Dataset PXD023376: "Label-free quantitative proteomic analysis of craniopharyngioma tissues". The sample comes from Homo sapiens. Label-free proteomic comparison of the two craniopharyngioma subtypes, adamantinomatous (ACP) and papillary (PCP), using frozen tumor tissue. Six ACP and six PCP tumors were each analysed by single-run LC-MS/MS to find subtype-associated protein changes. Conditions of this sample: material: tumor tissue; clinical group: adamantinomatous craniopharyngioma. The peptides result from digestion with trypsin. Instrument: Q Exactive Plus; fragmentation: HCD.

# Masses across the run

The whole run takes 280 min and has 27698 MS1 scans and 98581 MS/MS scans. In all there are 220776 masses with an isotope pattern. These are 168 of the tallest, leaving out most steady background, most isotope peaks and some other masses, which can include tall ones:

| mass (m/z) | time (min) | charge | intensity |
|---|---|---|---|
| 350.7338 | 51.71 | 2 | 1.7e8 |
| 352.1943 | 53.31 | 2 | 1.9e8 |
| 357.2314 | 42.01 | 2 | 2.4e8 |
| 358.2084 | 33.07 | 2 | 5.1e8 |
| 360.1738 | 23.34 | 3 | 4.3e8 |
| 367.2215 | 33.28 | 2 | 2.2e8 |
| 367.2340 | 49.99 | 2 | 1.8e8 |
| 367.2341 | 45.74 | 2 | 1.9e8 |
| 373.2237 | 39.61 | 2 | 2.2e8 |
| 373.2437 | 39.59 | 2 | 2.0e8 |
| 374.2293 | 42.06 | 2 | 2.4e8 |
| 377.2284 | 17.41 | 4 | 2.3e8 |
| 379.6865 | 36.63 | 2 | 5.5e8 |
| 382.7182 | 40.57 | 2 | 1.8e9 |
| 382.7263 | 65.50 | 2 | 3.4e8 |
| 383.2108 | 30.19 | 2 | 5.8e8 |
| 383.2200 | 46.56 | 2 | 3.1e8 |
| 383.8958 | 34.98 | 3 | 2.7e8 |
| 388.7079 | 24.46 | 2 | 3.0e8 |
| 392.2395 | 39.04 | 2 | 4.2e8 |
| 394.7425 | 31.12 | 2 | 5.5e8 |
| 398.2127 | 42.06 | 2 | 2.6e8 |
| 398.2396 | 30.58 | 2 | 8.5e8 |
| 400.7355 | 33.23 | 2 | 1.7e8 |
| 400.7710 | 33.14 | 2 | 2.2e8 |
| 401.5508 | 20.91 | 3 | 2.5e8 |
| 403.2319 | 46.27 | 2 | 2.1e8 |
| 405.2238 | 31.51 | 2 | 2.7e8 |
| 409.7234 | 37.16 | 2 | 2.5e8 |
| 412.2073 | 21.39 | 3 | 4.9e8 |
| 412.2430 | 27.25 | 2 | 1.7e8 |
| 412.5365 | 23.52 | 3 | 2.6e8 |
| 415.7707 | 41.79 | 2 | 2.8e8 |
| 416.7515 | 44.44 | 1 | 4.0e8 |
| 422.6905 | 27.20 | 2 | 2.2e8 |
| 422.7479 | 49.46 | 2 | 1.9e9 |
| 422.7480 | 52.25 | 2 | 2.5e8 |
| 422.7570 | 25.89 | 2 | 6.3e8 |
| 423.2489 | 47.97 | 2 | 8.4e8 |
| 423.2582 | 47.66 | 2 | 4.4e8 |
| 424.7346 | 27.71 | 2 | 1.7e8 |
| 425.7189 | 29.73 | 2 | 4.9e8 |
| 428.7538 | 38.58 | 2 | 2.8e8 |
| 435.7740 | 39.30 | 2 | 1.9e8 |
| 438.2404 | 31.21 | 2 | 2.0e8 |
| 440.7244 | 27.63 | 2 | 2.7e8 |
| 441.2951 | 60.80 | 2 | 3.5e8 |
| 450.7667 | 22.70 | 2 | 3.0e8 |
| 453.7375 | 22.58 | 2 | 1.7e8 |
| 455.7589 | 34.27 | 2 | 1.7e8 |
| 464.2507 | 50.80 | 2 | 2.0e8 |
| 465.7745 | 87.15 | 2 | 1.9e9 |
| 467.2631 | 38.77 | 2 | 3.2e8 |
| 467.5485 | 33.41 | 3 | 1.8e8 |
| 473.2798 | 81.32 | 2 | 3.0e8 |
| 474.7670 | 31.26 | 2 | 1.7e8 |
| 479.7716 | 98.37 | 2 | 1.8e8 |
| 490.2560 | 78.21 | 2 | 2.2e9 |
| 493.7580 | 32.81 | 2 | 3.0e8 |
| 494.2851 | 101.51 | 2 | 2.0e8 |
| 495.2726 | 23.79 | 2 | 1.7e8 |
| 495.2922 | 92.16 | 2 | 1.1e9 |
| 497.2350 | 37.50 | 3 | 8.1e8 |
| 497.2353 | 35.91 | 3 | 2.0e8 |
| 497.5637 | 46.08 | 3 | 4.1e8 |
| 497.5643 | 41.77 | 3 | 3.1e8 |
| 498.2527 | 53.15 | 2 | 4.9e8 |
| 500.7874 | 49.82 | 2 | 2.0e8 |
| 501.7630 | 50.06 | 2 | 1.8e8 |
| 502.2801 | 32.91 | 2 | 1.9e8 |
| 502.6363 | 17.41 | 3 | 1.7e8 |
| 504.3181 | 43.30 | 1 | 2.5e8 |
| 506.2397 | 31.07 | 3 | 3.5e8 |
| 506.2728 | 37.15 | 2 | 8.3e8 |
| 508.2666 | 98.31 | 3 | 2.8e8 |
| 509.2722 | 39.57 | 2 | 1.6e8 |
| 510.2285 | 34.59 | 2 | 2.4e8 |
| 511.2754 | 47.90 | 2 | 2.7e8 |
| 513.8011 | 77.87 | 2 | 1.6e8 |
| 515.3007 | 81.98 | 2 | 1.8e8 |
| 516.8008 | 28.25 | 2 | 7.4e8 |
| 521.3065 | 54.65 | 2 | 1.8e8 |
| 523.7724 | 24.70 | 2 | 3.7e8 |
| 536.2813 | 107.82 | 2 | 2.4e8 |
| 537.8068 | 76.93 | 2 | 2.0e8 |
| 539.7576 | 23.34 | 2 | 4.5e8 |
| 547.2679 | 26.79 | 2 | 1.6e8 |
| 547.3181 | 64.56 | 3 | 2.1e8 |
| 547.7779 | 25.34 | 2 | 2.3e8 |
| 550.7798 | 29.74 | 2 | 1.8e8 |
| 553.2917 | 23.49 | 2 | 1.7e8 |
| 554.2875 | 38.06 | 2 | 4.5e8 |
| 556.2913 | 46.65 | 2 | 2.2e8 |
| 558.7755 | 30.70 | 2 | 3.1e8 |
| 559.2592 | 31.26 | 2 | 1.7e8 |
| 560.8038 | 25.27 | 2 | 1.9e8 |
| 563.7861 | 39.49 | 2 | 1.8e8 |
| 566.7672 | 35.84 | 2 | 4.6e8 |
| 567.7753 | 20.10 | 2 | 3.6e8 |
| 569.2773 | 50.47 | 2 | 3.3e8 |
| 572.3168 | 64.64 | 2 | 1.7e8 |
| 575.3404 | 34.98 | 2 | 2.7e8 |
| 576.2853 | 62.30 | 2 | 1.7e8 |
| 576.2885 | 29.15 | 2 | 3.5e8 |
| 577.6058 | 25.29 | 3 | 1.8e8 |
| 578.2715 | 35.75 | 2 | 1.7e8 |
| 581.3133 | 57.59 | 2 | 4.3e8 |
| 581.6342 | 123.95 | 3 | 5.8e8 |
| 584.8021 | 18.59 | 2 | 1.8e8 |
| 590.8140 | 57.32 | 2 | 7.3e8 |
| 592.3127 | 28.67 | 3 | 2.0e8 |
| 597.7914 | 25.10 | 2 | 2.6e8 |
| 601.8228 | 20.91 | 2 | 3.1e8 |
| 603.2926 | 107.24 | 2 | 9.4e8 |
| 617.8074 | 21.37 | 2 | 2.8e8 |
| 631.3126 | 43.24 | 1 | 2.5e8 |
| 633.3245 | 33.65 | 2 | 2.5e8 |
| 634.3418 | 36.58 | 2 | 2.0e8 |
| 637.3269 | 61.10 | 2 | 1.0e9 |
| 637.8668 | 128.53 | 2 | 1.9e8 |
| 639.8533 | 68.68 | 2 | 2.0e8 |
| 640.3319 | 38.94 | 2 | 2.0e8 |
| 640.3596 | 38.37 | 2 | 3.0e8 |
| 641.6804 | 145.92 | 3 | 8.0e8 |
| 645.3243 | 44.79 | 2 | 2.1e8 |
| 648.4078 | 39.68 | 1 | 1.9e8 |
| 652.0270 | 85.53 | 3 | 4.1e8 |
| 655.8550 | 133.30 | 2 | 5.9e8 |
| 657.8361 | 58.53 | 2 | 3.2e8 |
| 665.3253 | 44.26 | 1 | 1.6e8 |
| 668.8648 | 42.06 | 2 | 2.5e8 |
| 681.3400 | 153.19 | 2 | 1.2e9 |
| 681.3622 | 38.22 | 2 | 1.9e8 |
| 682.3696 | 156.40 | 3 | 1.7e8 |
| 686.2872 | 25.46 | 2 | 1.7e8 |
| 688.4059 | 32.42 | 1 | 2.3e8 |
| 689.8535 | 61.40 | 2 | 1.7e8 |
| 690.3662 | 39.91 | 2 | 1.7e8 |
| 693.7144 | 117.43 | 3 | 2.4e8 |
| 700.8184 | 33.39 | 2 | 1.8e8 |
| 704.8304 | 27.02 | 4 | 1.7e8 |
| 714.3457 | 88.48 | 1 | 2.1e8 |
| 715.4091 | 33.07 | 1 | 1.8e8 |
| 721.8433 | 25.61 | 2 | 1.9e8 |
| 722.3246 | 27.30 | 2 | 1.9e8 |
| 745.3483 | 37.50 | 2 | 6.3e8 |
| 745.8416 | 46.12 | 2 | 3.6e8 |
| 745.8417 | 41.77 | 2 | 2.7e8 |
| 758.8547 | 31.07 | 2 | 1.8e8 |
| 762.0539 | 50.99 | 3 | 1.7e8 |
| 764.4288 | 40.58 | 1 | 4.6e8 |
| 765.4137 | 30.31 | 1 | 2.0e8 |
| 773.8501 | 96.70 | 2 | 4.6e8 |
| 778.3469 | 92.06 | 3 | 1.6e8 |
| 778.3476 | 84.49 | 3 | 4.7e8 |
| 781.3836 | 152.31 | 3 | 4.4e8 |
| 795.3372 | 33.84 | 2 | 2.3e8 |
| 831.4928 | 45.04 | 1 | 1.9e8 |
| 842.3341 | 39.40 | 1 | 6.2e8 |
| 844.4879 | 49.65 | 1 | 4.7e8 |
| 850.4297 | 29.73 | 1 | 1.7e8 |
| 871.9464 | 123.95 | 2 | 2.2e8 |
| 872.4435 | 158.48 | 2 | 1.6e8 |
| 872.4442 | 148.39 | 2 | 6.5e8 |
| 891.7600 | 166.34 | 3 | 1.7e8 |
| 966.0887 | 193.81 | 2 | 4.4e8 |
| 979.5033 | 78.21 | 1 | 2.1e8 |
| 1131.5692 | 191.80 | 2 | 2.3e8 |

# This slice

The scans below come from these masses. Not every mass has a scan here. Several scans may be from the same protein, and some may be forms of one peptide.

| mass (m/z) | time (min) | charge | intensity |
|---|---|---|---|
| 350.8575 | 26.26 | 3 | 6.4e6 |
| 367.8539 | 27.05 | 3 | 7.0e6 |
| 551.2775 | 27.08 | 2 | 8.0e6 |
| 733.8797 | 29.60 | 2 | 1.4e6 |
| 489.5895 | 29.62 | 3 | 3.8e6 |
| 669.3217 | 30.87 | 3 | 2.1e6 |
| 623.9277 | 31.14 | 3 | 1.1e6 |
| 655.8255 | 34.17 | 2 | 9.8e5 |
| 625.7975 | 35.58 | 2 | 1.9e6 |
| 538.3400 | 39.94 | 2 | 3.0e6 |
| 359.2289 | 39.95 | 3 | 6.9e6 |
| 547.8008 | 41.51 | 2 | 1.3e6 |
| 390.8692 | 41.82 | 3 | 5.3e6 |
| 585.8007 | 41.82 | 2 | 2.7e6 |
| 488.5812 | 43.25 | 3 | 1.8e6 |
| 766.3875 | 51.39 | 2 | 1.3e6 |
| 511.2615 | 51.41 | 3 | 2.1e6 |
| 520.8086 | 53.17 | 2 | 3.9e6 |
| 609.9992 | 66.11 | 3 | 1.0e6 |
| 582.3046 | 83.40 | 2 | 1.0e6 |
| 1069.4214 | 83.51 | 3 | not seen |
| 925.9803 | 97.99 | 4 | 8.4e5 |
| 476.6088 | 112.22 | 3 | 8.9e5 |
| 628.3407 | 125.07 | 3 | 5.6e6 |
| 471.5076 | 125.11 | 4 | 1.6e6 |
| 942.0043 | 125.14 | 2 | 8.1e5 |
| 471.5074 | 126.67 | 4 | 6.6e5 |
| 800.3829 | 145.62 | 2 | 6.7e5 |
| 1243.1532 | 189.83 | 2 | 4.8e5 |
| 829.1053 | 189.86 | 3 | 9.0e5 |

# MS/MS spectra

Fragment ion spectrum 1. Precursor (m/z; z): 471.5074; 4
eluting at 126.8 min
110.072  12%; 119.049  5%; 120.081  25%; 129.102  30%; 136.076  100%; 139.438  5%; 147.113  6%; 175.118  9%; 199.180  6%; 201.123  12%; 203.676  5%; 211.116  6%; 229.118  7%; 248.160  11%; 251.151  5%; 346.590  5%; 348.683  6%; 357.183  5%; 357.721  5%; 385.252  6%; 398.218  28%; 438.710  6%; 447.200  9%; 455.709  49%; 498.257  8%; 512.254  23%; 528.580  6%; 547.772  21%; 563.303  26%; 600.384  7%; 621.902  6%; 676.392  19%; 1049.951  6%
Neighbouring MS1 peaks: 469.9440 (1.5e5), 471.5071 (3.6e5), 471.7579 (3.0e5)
Putative IDs:
  KN[Deamidated]GGLGHMNIALLSDLTK, probability 65%
  KNGGLGHMN[Deamidated]IALLSDLTK, probability 20%
Positional isomers that this scan does not fully resolve.
Protein: Thioredoxin-dependent peroxide reductase, mitochondrial (PRDX3, P30048)
Fragment annotation, assuming the first:
mz,ion
147.113,y1
248.160,y2
563.303,y5
676.392,y6
455.709,b9++
512.254,b10++
547.772,b11++
129.102,y1-H2O
447.200,b9-NH3++
110.072,imm H

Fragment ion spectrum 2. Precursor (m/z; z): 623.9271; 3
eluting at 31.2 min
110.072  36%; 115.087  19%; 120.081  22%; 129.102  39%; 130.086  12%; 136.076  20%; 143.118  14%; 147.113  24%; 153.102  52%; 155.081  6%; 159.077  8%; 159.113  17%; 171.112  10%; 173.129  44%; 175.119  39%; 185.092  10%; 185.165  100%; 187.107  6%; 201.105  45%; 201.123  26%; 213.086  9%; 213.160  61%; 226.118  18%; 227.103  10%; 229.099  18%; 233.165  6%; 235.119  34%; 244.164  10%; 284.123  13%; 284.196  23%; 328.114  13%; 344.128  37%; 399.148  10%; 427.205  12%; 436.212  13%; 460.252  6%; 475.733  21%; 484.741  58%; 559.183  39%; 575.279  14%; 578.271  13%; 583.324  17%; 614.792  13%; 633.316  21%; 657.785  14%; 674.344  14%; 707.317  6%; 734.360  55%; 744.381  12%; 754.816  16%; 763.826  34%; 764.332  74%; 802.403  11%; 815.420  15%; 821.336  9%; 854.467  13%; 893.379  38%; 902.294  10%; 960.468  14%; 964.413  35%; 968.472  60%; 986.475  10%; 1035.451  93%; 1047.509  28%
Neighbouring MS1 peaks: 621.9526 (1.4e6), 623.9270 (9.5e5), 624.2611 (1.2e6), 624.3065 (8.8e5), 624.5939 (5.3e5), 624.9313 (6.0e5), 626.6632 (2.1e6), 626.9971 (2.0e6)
Putative IDs:
  PMDPDAC[Carbamidomethyl]DPHTGQC[Carbamidomethyl]LR, probability 99%
Protein: Laminin subunit beta-2 (LAMB2, P55268)
Fragment annotation:
mz,ion
175.119,y1
633.316,y5
734.360,y6
436.212,y7++
968.472,y8
484.741,y8++
657.785,y11++
763.826,y13++
821.336,y14++
229.099,b2
344.128,b3
902.294,b8
427.205,y7-H2O++
475.733,y8-H2O++
754.816,y13-H2O++
201.105,a2
284.123,internal PDA
328.114,internal DPD
399.148,internal DPDA
559.183,internal PDAC[Carbamidomethyl]D
110.072,imm H

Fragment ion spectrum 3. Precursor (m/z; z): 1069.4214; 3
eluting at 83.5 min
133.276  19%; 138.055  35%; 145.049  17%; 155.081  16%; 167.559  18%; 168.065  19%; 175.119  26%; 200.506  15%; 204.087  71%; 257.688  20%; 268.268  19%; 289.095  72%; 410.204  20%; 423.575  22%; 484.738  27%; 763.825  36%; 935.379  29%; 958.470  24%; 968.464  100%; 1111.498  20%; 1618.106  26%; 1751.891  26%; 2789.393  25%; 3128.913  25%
Against scan 2, the neutral mass is about 1336.48 Da heavier. Shared peaks include scan 2's y1, y8, y8++ and y13++.
Putative IDs:
  C[Carbamidomethyl]QLC[Carbamidomethyl]EC[Carbamidomethyl]SGNIDPMDPDAC[Carbamidomethyl]DPHTGQC[Carbamidomethyl]LR, probability 60%
Protein: Laminin subunit beta-2 (LAMB2, P55268), if the peptide is right
Fragment annotation:
mz,ion
175.119,y1
968.464,y8
484.738,y8++
763.825,y13++
935.379,y16++
289.095,b2

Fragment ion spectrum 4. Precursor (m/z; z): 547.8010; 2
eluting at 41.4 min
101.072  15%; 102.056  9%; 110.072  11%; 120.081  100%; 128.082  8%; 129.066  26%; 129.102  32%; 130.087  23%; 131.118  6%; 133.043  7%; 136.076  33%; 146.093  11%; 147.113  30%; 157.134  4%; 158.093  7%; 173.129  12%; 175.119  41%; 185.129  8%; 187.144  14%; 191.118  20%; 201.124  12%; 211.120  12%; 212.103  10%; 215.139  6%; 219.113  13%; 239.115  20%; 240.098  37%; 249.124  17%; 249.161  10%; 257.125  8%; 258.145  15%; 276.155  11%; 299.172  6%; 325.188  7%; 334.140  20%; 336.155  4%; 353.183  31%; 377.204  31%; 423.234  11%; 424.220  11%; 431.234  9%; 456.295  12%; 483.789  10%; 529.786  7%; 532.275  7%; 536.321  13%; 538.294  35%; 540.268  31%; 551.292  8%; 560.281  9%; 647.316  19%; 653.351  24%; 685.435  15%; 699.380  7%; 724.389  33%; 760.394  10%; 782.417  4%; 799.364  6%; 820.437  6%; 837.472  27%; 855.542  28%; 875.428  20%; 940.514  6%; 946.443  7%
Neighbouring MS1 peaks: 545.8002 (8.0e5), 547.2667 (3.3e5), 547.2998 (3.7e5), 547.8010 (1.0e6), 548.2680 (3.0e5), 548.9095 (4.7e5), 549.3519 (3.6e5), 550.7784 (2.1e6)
Putative IDs: none found
Seems to contain ions of: FADLSEAANR (2+, m/z 547.27): y1 175.119, b2 219.113, b3 334.140, y4 431.234, y5 560.281, y7 760.394, y8 875.428

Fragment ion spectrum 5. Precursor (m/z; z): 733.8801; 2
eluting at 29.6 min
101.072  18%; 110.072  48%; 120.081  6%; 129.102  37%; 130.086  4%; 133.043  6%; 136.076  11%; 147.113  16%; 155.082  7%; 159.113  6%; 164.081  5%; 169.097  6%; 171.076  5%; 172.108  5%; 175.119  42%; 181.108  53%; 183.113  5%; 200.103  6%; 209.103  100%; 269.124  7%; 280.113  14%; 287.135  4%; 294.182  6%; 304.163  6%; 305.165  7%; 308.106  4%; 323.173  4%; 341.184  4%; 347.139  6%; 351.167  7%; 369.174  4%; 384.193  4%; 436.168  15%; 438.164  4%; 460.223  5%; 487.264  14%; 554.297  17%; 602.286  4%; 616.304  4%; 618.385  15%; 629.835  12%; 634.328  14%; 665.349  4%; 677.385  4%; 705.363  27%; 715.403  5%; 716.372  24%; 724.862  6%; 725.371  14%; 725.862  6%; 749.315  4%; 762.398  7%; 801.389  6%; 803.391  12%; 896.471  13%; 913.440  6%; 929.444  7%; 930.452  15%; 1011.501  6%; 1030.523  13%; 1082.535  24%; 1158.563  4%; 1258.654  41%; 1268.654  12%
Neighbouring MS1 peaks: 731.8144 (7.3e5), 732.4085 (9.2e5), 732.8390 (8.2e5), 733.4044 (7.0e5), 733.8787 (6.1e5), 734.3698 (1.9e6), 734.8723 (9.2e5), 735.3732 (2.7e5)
Putative IDs:
  HAPAVTQHAPYFK, probability 99%
Protein: Thioredoxin-dependent peroxide reductase, mitochondrial (PRDX3, P30048)
Fragment annotation:
mz,ion
147.113,y1
294.182,y2
554.297,y4
762.398,y6
1258.654,y11
629.835,y11++
665.349,y12++
209.103,b2
705.363,b7
129.102,y1-H2O
130.086,y1-NH3
181.108,a2
724.862,precursor-H2O++
725.371,precursor-NH3++
169.097,internal AP
634.328,internal PAVTQH
101.072,imm Q
110.072,imm H
120.081,imm F
136.076,imm Y

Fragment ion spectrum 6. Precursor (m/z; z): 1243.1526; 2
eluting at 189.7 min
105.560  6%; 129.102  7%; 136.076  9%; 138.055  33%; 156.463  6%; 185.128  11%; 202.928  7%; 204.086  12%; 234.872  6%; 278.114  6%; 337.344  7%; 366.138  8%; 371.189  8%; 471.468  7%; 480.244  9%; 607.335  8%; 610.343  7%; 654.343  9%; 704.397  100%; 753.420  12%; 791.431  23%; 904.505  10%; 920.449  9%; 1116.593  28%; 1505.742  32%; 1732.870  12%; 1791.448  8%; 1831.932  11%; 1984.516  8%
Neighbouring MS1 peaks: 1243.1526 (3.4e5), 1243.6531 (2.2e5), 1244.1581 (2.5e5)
Putative IDs:
  LAADPSVVNLGQGFPDISPPTYVK, probability 90%
Protein: Kynurenine--oxoglutarate transaminase 3 (KYAT3, Q6YP21)
Fragment annotation:
mz,ion
607.335,y5
704.397,y6
791.431,y7
904.505,y8
1116.593,y10
1505.742,y14
1732.870,y16
1831.932,y17
185.128,b2
371.189,b4
654.343,b7
753.420,b8
129.102,y1-H2O
136.076,imm Y

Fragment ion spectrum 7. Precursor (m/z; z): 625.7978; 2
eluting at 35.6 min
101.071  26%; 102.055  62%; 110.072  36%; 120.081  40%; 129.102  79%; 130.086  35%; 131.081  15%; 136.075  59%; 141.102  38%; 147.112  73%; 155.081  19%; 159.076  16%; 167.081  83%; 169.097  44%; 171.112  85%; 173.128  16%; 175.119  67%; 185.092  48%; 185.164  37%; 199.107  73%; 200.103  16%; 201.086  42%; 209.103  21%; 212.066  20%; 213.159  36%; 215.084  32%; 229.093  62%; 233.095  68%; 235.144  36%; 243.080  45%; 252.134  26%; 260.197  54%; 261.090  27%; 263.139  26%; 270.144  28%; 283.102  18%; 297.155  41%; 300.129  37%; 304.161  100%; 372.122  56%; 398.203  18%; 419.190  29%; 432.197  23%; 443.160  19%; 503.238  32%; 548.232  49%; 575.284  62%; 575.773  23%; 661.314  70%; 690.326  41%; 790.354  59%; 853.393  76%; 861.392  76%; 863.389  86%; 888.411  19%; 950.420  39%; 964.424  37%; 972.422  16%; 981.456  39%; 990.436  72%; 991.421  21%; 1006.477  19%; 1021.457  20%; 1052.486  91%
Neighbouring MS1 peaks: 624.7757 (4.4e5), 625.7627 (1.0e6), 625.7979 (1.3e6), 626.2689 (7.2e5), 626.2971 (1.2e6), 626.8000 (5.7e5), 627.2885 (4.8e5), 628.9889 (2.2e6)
Putative IDs:
  TPAQYDAS[Formyl]ELK, probability 85%
Protein: Annexin A2 (ANXA2, P07355) (or a close relative)
Fragment annotation:
mz,ion
147.112,y1
260.197,y2
690.326,y6
853.393,y7
981.456,y8
1052.486,y9
199.107,b2
270.144,b3
398.203,b4
129.102,y1-H2O
130.086,y1-NH3
964.424,y8-NH3
252.134,b3-H2O
171.112,a2
297.155,internal PAQ
101.071,imm Q
102.055,imm E
136.075,imm Y

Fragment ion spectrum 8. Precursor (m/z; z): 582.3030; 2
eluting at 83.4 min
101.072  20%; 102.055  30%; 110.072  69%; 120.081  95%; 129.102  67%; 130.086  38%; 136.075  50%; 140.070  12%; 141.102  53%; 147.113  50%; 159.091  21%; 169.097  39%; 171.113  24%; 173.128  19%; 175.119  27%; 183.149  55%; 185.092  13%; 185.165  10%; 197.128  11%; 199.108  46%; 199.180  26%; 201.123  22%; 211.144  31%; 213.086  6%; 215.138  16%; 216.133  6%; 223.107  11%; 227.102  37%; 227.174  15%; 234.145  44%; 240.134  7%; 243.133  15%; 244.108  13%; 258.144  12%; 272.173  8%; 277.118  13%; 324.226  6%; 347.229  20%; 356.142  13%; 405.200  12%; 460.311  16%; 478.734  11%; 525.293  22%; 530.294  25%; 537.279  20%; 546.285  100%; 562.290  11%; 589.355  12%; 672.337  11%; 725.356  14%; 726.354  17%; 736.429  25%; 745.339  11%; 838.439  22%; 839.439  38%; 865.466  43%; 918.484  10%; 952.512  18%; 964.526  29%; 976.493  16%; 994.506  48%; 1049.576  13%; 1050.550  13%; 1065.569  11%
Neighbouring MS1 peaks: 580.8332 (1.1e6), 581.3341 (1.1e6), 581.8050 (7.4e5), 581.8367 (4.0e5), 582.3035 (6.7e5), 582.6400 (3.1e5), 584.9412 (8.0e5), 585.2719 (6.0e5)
Putative IDs: not identified

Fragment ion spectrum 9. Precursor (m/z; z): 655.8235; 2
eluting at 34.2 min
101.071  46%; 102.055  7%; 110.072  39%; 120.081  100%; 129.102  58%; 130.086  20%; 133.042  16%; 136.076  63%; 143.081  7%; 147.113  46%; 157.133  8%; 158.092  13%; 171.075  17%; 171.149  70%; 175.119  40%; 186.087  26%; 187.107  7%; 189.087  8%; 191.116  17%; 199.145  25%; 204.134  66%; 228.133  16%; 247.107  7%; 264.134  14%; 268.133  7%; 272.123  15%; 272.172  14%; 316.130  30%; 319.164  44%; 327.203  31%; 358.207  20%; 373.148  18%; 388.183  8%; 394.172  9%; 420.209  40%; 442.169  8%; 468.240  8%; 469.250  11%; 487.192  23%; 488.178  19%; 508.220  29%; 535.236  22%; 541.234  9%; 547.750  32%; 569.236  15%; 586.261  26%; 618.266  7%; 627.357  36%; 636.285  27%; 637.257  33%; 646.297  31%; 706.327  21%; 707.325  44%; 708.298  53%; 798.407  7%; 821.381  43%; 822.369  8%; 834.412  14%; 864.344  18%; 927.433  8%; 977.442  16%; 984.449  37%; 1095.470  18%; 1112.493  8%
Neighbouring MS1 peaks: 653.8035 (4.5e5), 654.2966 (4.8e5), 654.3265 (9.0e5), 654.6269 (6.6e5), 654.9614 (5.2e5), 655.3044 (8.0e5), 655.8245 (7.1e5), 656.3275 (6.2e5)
Putative IDs:
  VVQYLAENC[Carbamidomethyl]SK, probability 99%
Protein: Small G protein signaling modulator 2 (SGSM2, O43147)
Fragment annotation:
mz,ion
147.113,y1
394.172,y3
508.220,y4
637.257,y5
708.298,y6
821.381,y7
984.449,y8
1112.493,y9
199.145,b2
327.203,b3
129.102,y1-H2O
130.086,y1-NH3
1095.470,y9-NH3
547.750,y9-H2O++
171.149,a2
101.071,imm Q
102.055,imm E
133.042,imm C(cam)
136.076,imm Y

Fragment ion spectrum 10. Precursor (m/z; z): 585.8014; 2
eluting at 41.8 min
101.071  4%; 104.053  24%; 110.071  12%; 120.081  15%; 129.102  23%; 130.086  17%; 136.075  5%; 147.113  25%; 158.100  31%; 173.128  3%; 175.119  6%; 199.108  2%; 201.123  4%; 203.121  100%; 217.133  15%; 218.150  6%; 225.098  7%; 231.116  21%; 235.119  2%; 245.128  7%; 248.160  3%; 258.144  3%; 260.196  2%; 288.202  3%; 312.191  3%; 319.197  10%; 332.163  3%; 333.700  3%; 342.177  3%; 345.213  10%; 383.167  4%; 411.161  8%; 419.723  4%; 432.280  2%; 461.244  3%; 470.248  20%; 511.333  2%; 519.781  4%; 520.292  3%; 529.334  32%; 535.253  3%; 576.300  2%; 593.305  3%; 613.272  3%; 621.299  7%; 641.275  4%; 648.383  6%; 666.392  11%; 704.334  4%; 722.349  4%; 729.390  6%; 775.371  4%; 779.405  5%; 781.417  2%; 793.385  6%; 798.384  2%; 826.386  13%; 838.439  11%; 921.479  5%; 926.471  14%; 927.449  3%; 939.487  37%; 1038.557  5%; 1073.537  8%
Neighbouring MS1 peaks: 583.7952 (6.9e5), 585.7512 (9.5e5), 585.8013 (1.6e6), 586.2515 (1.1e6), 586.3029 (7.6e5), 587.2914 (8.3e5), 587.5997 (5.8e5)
Putative IDs:
  PFFYRDPTK, probability 99%
Protein: Laminin subunit beta-2 (LAMB2, P55268)
Fragment annotation:
mz,ion
147.113,y1
248.160,y2
345.213,y3
779.405,y6
926.471,y7
1073.537,y8
245.128,b2
826.386,b6
129.102,y1-H2O
130.086,y1-NH3
217.133,a2
120.081,imm F
136.075,imm Y

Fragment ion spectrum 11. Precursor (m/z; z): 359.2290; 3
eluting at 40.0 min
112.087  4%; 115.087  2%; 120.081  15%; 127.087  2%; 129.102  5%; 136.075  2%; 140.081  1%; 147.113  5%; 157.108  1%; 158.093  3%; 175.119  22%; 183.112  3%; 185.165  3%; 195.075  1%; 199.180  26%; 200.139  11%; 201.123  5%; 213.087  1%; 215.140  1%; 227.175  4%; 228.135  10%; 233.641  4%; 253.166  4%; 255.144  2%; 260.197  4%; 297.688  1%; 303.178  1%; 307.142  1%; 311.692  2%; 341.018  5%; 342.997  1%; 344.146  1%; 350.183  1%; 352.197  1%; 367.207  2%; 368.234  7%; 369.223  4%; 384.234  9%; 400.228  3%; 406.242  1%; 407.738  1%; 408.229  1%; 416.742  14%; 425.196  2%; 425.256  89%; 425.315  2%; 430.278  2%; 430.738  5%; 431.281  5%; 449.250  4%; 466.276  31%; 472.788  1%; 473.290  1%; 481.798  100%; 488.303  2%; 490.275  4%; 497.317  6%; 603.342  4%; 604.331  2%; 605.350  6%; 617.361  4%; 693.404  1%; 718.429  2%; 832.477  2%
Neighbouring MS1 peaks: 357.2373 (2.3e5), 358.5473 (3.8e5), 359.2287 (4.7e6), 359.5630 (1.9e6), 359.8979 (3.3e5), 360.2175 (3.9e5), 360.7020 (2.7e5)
Putative IDs:
  LLNIRPPPR, probability 99%
Protein: NADH dehydrogenase [ubiquinone] iron-sulfur protein 2, mitochondrial (NDUFS2, O75306)
Fragment annotation:
mz,ion
175.119,y1
369.223,y3
466.276,y4
233.641,y4++
311.692,y5++
368.234,y6++
425.256,y7++
481.798,y8++
227.175,b2
157.108,y1-H2O
158.093,y1-NH3
255.144,y2-NH3
352.197,y3-NH3
449.250,y4-NH3
605.350,y5-NH3
303.178,y5-NH3++
718.429,y6-NH3
832.477,y7-NH3
416.742,y7-NH3++
199.180,a2
200.139,internal LN-CO
228.135,internal LN
384.234,internal NIR
497.317,internal LNIR
112.087,imm R-NH3

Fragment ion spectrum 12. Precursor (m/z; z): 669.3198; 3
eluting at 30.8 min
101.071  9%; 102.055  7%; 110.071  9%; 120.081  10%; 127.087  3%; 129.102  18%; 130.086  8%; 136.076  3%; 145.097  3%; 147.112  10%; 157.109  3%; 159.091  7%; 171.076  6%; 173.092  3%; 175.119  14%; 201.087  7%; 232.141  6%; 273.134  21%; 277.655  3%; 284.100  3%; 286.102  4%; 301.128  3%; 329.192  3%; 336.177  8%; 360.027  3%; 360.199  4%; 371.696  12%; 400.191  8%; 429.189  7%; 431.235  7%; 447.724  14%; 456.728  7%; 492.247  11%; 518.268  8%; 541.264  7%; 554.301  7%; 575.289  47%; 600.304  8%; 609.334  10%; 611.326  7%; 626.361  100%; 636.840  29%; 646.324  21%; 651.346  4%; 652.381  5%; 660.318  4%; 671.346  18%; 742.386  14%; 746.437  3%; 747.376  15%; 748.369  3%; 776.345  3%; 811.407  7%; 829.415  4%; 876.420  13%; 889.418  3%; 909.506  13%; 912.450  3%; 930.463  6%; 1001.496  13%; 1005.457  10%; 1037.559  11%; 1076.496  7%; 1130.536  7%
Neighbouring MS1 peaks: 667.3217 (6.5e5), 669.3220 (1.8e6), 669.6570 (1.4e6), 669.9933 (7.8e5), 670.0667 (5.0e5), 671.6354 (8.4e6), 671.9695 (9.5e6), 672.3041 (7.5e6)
Putative IDs:
  RAGN[Deamidated]SLAASTAEETAGSAQGR, probability 90%
Protein: Laminin subunit beta-2 (LAMB2, P55268)
Fragment annotation:
mz,ion
175.119,y1
232.141,y2
360.199,y3
431.235,y4
518.268,y5
575.289,y6
646.324,y7
747.376,y8
876.420,y9
1005.457,y10
1076.496,y11
400.191,b4
600.304,b6
671.346,b7
336.177,b7++
742.386,b8
371.696,b8++
829.415,b9
930.463,b10
1001.496,b11
1130.536,b12
157.109,y1-H2O
811.407,b9-H2O
912.450,b10-H2O
456.728,b10-H2O++
492.247,b11-H2O++
145.097,internal TA-CO
173.092,internal TA
201.087,internal AE
101.071,imm Q
102.055,imm E

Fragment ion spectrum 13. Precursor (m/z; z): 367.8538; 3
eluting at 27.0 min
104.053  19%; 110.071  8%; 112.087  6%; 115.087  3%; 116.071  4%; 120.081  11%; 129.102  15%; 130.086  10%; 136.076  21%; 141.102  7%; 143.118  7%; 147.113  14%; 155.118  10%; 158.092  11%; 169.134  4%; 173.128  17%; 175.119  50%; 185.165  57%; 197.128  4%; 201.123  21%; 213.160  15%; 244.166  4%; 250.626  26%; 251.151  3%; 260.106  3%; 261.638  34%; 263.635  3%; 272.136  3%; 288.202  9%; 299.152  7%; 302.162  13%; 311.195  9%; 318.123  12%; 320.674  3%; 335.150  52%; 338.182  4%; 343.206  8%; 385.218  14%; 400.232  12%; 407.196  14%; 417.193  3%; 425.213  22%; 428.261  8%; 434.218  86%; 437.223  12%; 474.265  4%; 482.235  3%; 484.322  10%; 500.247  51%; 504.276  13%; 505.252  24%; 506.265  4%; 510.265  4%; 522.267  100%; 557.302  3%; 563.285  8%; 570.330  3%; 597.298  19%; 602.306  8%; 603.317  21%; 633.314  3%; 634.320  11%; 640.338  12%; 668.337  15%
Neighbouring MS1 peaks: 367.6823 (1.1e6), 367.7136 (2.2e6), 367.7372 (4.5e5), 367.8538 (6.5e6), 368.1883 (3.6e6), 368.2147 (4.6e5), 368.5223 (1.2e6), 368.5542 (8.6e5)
Putative IDs:
  DLRDPAVC[Carbamidomethyl]R, probability 99%
Protein: Laminin subunit beta-2 (LAMB2, P55268)
Fragment annotation:
mz,ion
175.119,y1
335.150,y2
434.218,y3
505.252,y4
602.306,y5
437.223,y7++
385.218,b3
500.247,b4
250.626,b4++
597.298,b5
299.152,b5++
668.337,b6
158.092,y1-NH3
318.123,y2-NH3
417.193,y3-NH3
482.235,b4-H2O
201.123,a2
640.338,a6
260.106,internal VC[Carbamidomethyl]
272.136,internal RD
112.087,imm R-NH3

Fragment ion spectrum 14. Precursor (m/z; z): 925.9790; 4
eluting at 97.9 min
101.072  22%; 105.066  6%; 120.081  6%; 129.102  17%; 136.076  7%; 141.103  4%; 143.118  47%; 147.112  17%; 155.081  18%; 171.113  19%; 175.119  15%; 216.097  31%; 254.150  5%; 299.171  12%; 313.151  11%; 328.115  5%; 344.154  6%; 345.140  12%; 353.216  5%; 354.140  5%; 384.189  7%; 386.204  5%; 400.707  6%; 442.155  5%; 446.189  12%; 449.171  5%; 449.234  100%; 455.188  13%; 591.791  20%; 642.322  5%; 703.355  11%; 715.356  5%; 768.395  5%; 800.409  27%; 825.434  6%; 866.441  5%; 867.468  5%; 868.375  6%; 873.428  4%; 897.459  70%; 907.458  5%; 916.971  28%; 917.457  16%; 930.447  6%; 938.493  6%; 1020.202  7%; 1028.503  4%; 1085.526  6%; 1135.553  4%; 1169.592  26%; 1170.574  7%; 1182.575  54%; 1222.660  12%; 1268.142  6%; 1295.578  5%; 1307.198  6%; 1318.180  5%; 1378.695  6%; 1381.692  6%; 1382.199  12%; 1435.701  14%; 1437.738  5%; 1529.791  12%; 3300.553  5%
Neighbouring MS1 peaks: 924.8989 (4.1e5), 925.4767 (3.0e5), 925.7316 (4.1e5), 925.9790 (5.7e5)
Putative IDs:
  SQETPATKKAVQGGGATPVVGAVQGPVPGMPPMTQAPR as its M+3 isotope, probability 45%
  SQETPATKKAVQ[Deamidated]GGGATPVVGAVQGPVPGMPPMTQAPR as its M+2 isotope, probability 30%
  SQETPATKKAVQGGGATPVVGAVQ[Deamidated]GPVPGMPPMTQAPR as its M+2 isotope, probability 20%
Deamidation and a 13C precursor both add about 1 Da.
Protein: U1 small nuclear ribonucleoprotein A (SNRPA, P09012)
Fragment annotation, assuming the first:
mz,ion
175.119,y1
703.355,y6
800.409,y7
400.707,y7++
897.459,y8
449.234,y8++
1028.503,y9
1085.526,y10
1182.575,y11
591.791,y11++
1378.695,y13
216.097,b2
345.140,b3
446.189,b4
1307.198,b28++
328.115,b3-NH3
143.118,internal AV-CO
155.081,internal GP
171.113,internal AV
254.150,internal GPV
299.171,internal AVQ
353.216,internal PVVG
101.072,imm Q

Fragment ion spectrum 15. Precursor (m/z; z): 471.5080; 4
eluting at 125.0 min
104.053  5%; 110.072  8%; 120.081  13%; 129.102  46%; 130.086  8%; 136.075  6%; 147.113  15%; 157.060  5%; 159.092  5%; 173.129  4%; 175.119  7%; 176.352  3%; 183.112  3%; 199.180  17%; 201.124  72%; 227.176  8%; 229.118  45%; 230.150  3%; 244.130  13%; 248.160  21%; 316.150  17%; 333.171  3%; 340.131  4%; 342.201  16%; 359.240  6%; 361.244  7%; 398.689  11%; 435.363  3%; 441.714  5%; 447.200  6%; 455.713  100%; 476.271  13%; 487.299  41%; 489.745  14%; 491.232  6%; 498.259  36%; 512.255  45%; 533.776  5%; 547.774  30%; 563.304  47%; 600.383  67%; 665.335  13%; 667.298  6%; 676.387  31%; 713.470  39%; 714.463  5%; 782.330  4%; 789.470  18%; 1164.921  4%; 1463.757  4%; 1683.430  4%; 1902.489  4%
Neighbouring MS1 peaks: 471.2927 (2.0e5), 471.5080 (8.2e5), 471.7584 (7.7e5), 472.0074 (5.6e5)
Putative IDs:
  KN[Deamidated]GGLGHMNIALLSDLTK, probability 98%
Protein: Thioredoxin-dependent peroxide reductase, mitochondrial (PRDX3, P30048)
Fragment annotation:
mz,ion
147.113,y1
248.160,y2
361.244,y3
476.271,y4
563.304,y5
676.387,y6
789.470,y7
487.299,y9++
244.130,b2
665.335,b7
333.171,b7++
398.689,b8++
455.713,b9++
512.255,b10++
547.774,b11++
129.102,y1-H2O
130.086,y1-NH3
230.150,y2-H2O
447.200,b9-NH3++
173.129,internal LS-CO
183.112,internal LS-H2O
199.180,internal LL-CO
201.124,internal LS
227.176,internal LL
229.118,internal DL
316.150,internal LSD
104.053,imm M
110.072,imm H

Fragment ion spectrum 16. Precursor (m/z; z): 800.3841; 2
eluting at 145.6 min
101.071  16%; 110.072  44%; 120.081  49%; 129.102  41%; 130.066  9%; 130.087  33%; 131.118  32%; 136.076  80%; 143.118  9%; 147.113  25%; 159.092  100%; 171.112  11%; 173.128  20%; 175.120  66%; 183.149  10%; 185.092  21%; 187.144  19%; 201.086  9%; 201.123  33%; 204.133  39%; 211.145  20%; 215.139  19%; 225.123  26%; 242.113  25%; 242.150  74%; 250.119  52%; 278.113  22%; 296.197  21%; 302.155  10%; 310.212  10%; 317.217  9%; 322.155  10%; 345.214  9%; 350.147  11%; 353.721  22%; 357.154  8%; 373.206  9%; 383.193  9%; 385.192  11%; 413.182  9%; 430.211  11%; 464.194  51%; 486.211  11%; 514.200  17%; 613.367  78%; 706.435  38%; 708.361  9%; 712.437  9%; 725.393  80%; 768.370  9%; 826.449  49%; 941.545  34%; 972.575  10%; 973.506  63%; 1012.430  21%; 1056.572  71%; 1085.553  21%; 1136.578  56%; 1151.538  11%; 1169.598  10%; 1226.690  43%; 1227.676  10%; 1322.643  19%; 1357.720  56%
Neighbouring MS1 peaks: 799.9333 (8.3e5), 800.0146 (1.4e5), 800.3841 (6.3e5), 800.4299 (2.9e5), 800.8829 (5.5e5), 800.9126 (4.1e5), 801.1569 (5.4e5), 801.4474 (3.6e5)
Putative IDs:
  NYWYFTPPNLER, probability 99%
Protein: Small G protein signaling modulator 2 (SGSM2, O43147)
Fragment annotation:
mz,ion
175.120,y1
725.393,y6
826.449,y7
973.506,y8
1136.578,y9
1322.643,y10
278.113,b2
464.194,b3
708.361,y6-NH3
250.119,a2
120.081,imm F
136.076,imm Y
159.092,imm W

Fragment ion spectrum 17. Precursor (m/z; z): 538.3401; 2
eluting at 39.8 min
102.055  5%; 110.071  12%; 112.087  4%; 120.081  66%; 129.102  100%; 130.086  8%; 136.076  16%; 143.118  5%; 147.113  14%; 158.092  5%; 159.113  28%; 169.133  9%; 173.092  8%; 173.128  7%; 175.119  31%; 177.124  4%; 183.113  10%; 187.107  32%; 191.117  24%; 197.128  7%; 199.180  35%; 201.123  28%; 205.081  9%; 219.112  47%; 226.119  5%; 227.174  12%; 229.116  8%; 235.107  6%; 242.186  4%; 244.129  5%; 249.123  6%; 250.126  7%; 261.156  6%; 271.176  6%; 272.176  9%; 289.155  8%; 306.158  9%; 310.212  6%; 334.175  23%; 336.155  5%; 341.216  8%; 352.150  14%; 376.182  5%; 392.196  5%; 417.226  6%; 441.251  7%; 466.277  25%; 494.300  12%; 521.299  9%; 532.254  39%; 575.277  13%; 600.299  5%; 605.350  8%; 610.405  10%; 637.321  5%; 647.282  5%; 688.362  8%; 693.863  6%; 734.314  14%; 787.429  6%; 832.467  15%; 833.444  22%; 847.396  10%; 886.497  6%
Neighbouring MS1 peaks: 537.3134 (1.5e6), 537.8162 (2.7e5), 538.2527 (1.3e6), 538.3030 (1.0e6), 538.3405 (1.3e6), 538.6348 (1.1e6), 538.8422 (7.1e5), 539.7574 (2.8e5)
Same neutral mass as scan 11, at another charge and at about the same time. Recurring here: scan 11's b2, y1 and y4.
Putative IDs:
  LLNIRPPPR, probability 99%
Protein: NADH dehydrogenase [ubiquinone] iron-sulfur protein 2, mitochondrial (NDUFS2, O75306)
Fragment annotation:
mz,ion
175.119,y1
272.176,y2
466.277,y4
227.174,b2
341.216,b3
610.405,b5
158.092,y1-NH3
605.350,y5-NH3
832.467,y7-NH3
199.180,a2
112.087,imm R-NH3
Likely also present: IIAGDKEVVIAQNDK (3+, m/z 538.30): y1 147.113, y3 376.182, y5 575.277, y6 688.362, y7 787.429, y8 886.497

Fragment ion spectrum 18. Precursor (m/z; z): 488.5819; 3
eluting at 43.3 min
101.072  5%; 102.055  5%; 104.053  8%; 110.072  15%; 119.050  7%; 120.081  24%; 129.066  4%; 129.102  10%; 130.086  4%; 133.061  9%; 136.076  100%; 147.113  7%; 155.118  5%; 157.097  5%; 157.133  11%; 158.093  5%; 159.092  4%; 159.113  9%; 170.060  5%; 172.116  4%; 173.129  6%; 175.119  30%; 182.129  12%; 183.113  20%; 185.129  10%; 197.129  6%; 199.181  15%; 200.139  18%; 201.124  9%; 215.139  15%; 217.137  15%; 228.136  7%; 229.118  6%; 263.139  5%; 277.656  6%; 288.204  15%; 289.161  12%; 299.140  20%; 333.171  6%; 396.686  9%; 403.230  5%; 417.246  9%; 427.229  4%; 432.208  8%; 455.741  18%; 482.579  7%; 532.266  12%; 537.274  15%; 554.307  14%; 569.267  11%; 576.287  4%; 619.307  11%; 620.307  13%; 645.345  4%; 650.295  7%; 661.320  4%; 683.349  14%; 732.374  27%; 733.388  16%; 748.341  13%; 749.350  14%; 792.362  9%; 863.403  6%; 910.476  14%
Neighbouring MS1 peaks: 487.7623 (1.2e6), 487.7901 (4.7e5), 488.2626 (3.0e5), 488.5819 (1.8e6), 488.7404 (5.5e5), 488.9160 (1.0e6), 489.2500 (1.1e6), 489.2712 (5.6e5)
Putative IDs:
  QVYYGGIEHEIR, probability 99%
Protein: Small G protein signaling modulator 2 (SGSM2, O43147)
Fragment annotation:
mz,ion
175.119,y1
288.204,y2
417.246,y3
554.307,y4
277.656,y4++
683.349,y5
427.229,y7++
910.476,y8
455.741,y8++
537.274,y9++
228.136,b2
158.093,y1-NH3
333.171,y5-H2O++
650.295,b6-H2O
101.072,a1
200.139,a2
482.579,precursor-H2O+++
732.374,precursor++
263.139,internal VY
102.055,imm E
110.072,imm H
136.076,imm Y

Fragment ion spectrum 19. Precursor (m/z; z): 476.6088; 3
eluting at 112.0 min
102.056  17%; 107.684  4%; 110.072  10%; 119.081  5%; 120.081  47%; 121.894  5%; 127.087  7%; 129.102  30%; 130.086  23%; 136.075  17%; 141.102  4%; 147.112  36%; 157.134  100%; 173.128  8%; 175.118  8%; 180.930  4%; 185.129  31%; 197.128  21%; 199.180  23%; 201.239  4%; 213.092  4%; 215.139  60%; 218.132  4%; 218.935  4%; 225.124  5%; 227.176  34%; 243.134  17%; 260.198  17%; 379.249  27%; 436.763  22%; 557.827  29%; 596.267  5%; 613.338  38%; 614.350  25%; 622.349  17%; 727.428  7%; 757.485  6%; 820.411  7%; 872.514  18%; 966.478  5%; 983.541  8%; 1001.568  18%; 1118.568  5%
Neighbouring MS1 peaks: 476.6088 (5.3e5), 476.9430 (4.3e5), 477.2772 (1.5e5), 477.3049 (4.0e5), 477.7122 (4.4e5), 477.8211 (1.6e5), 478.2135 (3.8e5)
Putative IDs:
  ALELEN[Deamidated]DRLLLK, probability 99%
Protein: Lamin-B2 (LMNB2, Q03252)
Fragment annotation:
mz,ion
147.112,y1
260.198,y2
757.485,y6
379.249,y6++
872.514,y7
436.763,y7++
1001.568,y8
557.827,y9++
622.349,y10++
185.129,b2
129.102,y1-H2O
130.086,y1-NH3
983.541,y8-H2O
613.338,y10-H2O++
157.134,a2
199.180,internal LL-CO
215.139,internal LE-CO
225.124,internal LE-H2O
227.176,internal LL
243.134,internal LE
102.056,imm E

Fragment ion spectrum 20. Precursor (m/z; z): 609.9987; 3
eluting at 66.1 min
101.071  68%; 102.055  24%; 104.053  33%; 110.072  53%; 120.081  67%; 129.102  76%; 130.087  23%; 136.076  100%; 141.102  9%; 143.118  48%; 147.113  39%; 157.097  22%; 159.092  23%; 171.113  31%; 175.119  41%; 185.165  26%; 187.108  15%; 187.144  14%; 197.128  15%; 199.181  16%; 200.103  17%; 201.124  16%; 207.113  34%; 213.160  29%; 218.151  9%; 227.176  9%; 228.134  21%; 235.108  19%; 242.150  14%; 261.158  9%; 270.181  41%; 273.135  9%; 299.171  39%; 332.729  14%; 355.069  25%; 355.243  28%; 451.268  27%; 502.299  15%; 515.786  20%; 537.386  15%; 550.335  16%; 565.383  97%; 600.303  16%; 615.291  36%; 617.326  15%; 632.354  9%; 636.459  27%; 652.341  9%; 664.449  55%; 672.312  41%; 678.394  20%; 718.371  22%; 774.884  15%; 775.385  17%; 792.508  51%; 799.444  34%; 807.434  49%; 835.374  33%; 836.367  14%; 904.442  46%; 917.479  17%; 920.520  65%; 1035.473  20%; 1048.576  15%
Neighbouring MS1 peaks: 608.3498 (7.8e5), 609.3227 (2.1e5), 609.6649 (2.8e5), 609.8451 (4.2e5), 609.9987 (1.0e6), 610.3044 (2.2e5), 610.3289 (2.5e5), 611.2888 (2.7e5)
Putative IDs:
  RVVPLVQMGETDANVAK as its M+1 isotope, probability 90%
Fragment annotation:
mz,ion
147.113,y1
218.151,y2
502.299,y5
617.326,y6
718.371,y7
904.442,y9
1035.473,y10
355.243,b3
565.383,b5
664.449,b6
332.729,b6++
792.508,b7
129.102,y1-H2O
130.087,y1-NH3
201.124,y2-NH3
600.303,y6-NH3
120.081,b2-NH3++
537.386,a5
636.459,a6
101.071,imm Q
102.055,imm E
104.053,imm M
Likely also present: VAQLEQVYIR (2+, m/z 609.85): b2 171.113, y1 175.119, b3 299.171, y3 451.268, y4 550.335, y5 678.394, y6 807.434, y7 920.520, y8 1048.576

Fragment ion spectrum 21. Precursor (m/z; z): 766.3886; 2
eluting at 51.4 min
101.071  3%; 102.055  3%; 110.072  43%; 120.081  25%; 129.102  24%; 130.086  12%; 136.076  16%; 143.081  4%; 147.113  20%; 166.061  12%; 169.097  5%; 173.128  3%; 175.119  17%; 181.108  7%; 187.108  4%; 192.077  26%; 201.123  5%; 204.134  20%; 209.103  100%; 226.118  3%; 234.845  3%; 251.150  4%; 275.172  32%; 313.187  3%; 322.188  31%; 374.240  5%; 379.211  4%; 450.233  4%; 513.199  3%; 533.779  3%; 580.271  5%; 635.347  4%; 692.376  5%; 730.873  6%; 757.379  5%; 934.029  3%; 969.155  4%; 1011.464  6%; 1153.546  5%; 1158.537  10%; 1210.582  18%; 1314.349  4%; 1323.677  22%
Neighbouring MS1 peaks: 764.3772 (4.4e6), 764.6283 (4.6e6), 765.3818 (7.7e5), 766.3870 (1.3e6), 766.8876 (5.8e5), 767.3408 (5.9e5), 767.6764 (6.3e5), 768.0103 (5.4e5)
Putative IDs:
  AHLGSC[Carbamidomethyl]TLGNFVAGK, probability 99%
Protein: Zinc finger protein 512 (ZNF512, Q96ME7)
Fragment annotation:
mz,ion
147.113,y1
204.134,y2
275.172,y3
374.240,y4
635.347,y6
692.376,y7
533.779,y10++
1210.582,y12
1323.677,y13
730.873,y14++
209.103,b2
322.188,b3
379.211,b4
1011.464,b10
1158.537,b11
129.102,y1-H2O
130.086,y1-NH3
187.108,y2-NH3
181.108,a2
757.379,precursor-H2O++
251.150,internal HL
110.072,imm H
120.081,imm F

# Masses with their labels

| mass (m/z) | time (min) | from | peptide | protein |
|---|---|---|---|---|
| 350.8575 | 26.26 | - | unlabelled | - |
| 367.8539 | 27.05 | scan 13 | DLRDPAVC[Carbamidomethyl]R | LAMB2 |
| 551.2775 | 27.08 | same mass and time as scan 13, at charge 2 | DLRDPAVC[Carbamidomethyl]R | LAMB2 |
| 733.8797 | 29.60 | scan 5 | HAPAVTQHAPYFK | PRDX3 |
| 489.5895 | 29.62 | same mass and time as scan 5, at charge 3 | HAPAVTQHAPYFK | PRDX3 |
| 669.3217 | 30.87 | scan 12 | RAGN[Deamidated]SLAASTAEETAGSAQGR | LAMB2 |
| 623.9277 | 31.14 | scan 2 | PMDPDAC[Carbamidomethyl]DPHTGQC[Carbamidomethyl]LR | LAMB2 |
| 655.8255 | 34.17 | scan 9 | VVQYLAENC[Carbamidomethyl]SK | SGSM2 |
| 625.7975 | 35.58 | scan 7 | TPAQYDAS[Formyl]ELK | ANXA2 (or a close relative) |
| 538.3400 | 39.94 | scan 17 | LLNIRPPPR | NDUFS2 |
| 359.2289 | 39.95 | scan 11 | LLNIRPPPR | NDUFS2 |
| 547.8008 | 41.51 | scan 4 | unlabelled | - |
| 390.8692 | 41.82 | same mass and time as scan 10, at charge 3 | PFFYRDPTK | LAMB2 |
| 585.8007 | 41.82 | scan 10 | PFFYRDPTK | LAMB2 |
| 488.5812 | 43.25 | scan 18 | QVYYGGIEHEIR | SGSM2 |
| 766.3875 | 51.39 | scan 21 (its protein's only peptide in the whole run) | AHLGSC[Carbamidomethyl]TLGNFVAGK | ZNF512 (rests on one peptide) |
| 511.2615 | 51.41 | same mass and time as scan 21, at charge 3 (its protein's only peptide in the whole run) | AHLGSC[Carbamidomethyl]TLGNFVAGK | ZNF512 (rests on one peptide) |
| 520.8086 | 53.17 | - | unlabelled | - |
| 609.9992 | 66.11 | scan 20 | RVVPLVQMGETDANVAK as its M+1 isotope | - |
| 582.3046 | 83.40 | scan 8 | unlabelled | - |
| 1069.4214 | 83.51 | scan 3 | C[Carbamidomethyl]QLC[Carbamidomethyl]EC[Carbamidomethyl]SGNIDPMDPDAC[Carbamidomethyl]DPHTGQC[Carbamidomethyl]LR (uncertain) | LAMB2, if the peptide is right |
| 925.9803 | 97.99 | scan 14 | SQETPATKKAVQGGGATPVVGAVQGPVPGMPPMTQAPR as its M+3 isotope (uncertain) | SNRPA |
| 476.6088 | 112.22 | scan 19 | ALELEN[Deamidated]DRLLLK | LMNB2 |
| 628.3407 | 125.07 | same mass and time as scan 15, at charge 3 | KN[Deamidated]GGLGHMNIALLSDLTK | PRDX3 |
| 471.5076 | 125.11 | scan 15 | KN[Deamidated]GGLGHMNIALLSDLTK | PRDX3 |
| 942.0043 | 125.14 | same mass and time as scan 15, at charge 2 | KN[Deamidated]GGLGHMNIALLSDLTK | PRDX3 |
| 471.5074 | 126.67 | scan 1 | KN[Deamidated]GGLGHMNIALLSDLTK (site uncertain) | PRDX3 |
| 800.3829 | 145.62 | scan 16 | NYWYFTPPNLER | SGSM2 |
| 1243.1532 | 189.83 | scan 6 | LAADPSVVNLGQGFPDISPPTYVK | KYAT3 |
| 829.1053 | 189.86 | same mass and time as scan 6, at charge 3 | LAADPSVVNLGQGFPDISPPTYVK | KYAT3 |

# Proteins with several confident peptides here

- Scans 1, 5 and 15: 2 peptides of Thioredoxin-dependent peroxide reductase, mitochondrial (PRDX3, P30048). These scans cover residues 61-73 and 149-166 of its 256 residues.
- Scans 2, 10, 12 and 13: 4 peptides of Laminin subunit beta-2 (LAMB2, P55268). These scans cover residues 391-408, 994-1009 and 1674-1694 of its 1798 residues. Scan 3 may belong here too.
- Scans 9, 16 and 18: 3 peptides of Small G protein signaling modulator 2 (SGSM2, O43147). These scans cover residues 144-154, 561-572 and 807-818 of its 1006 residues.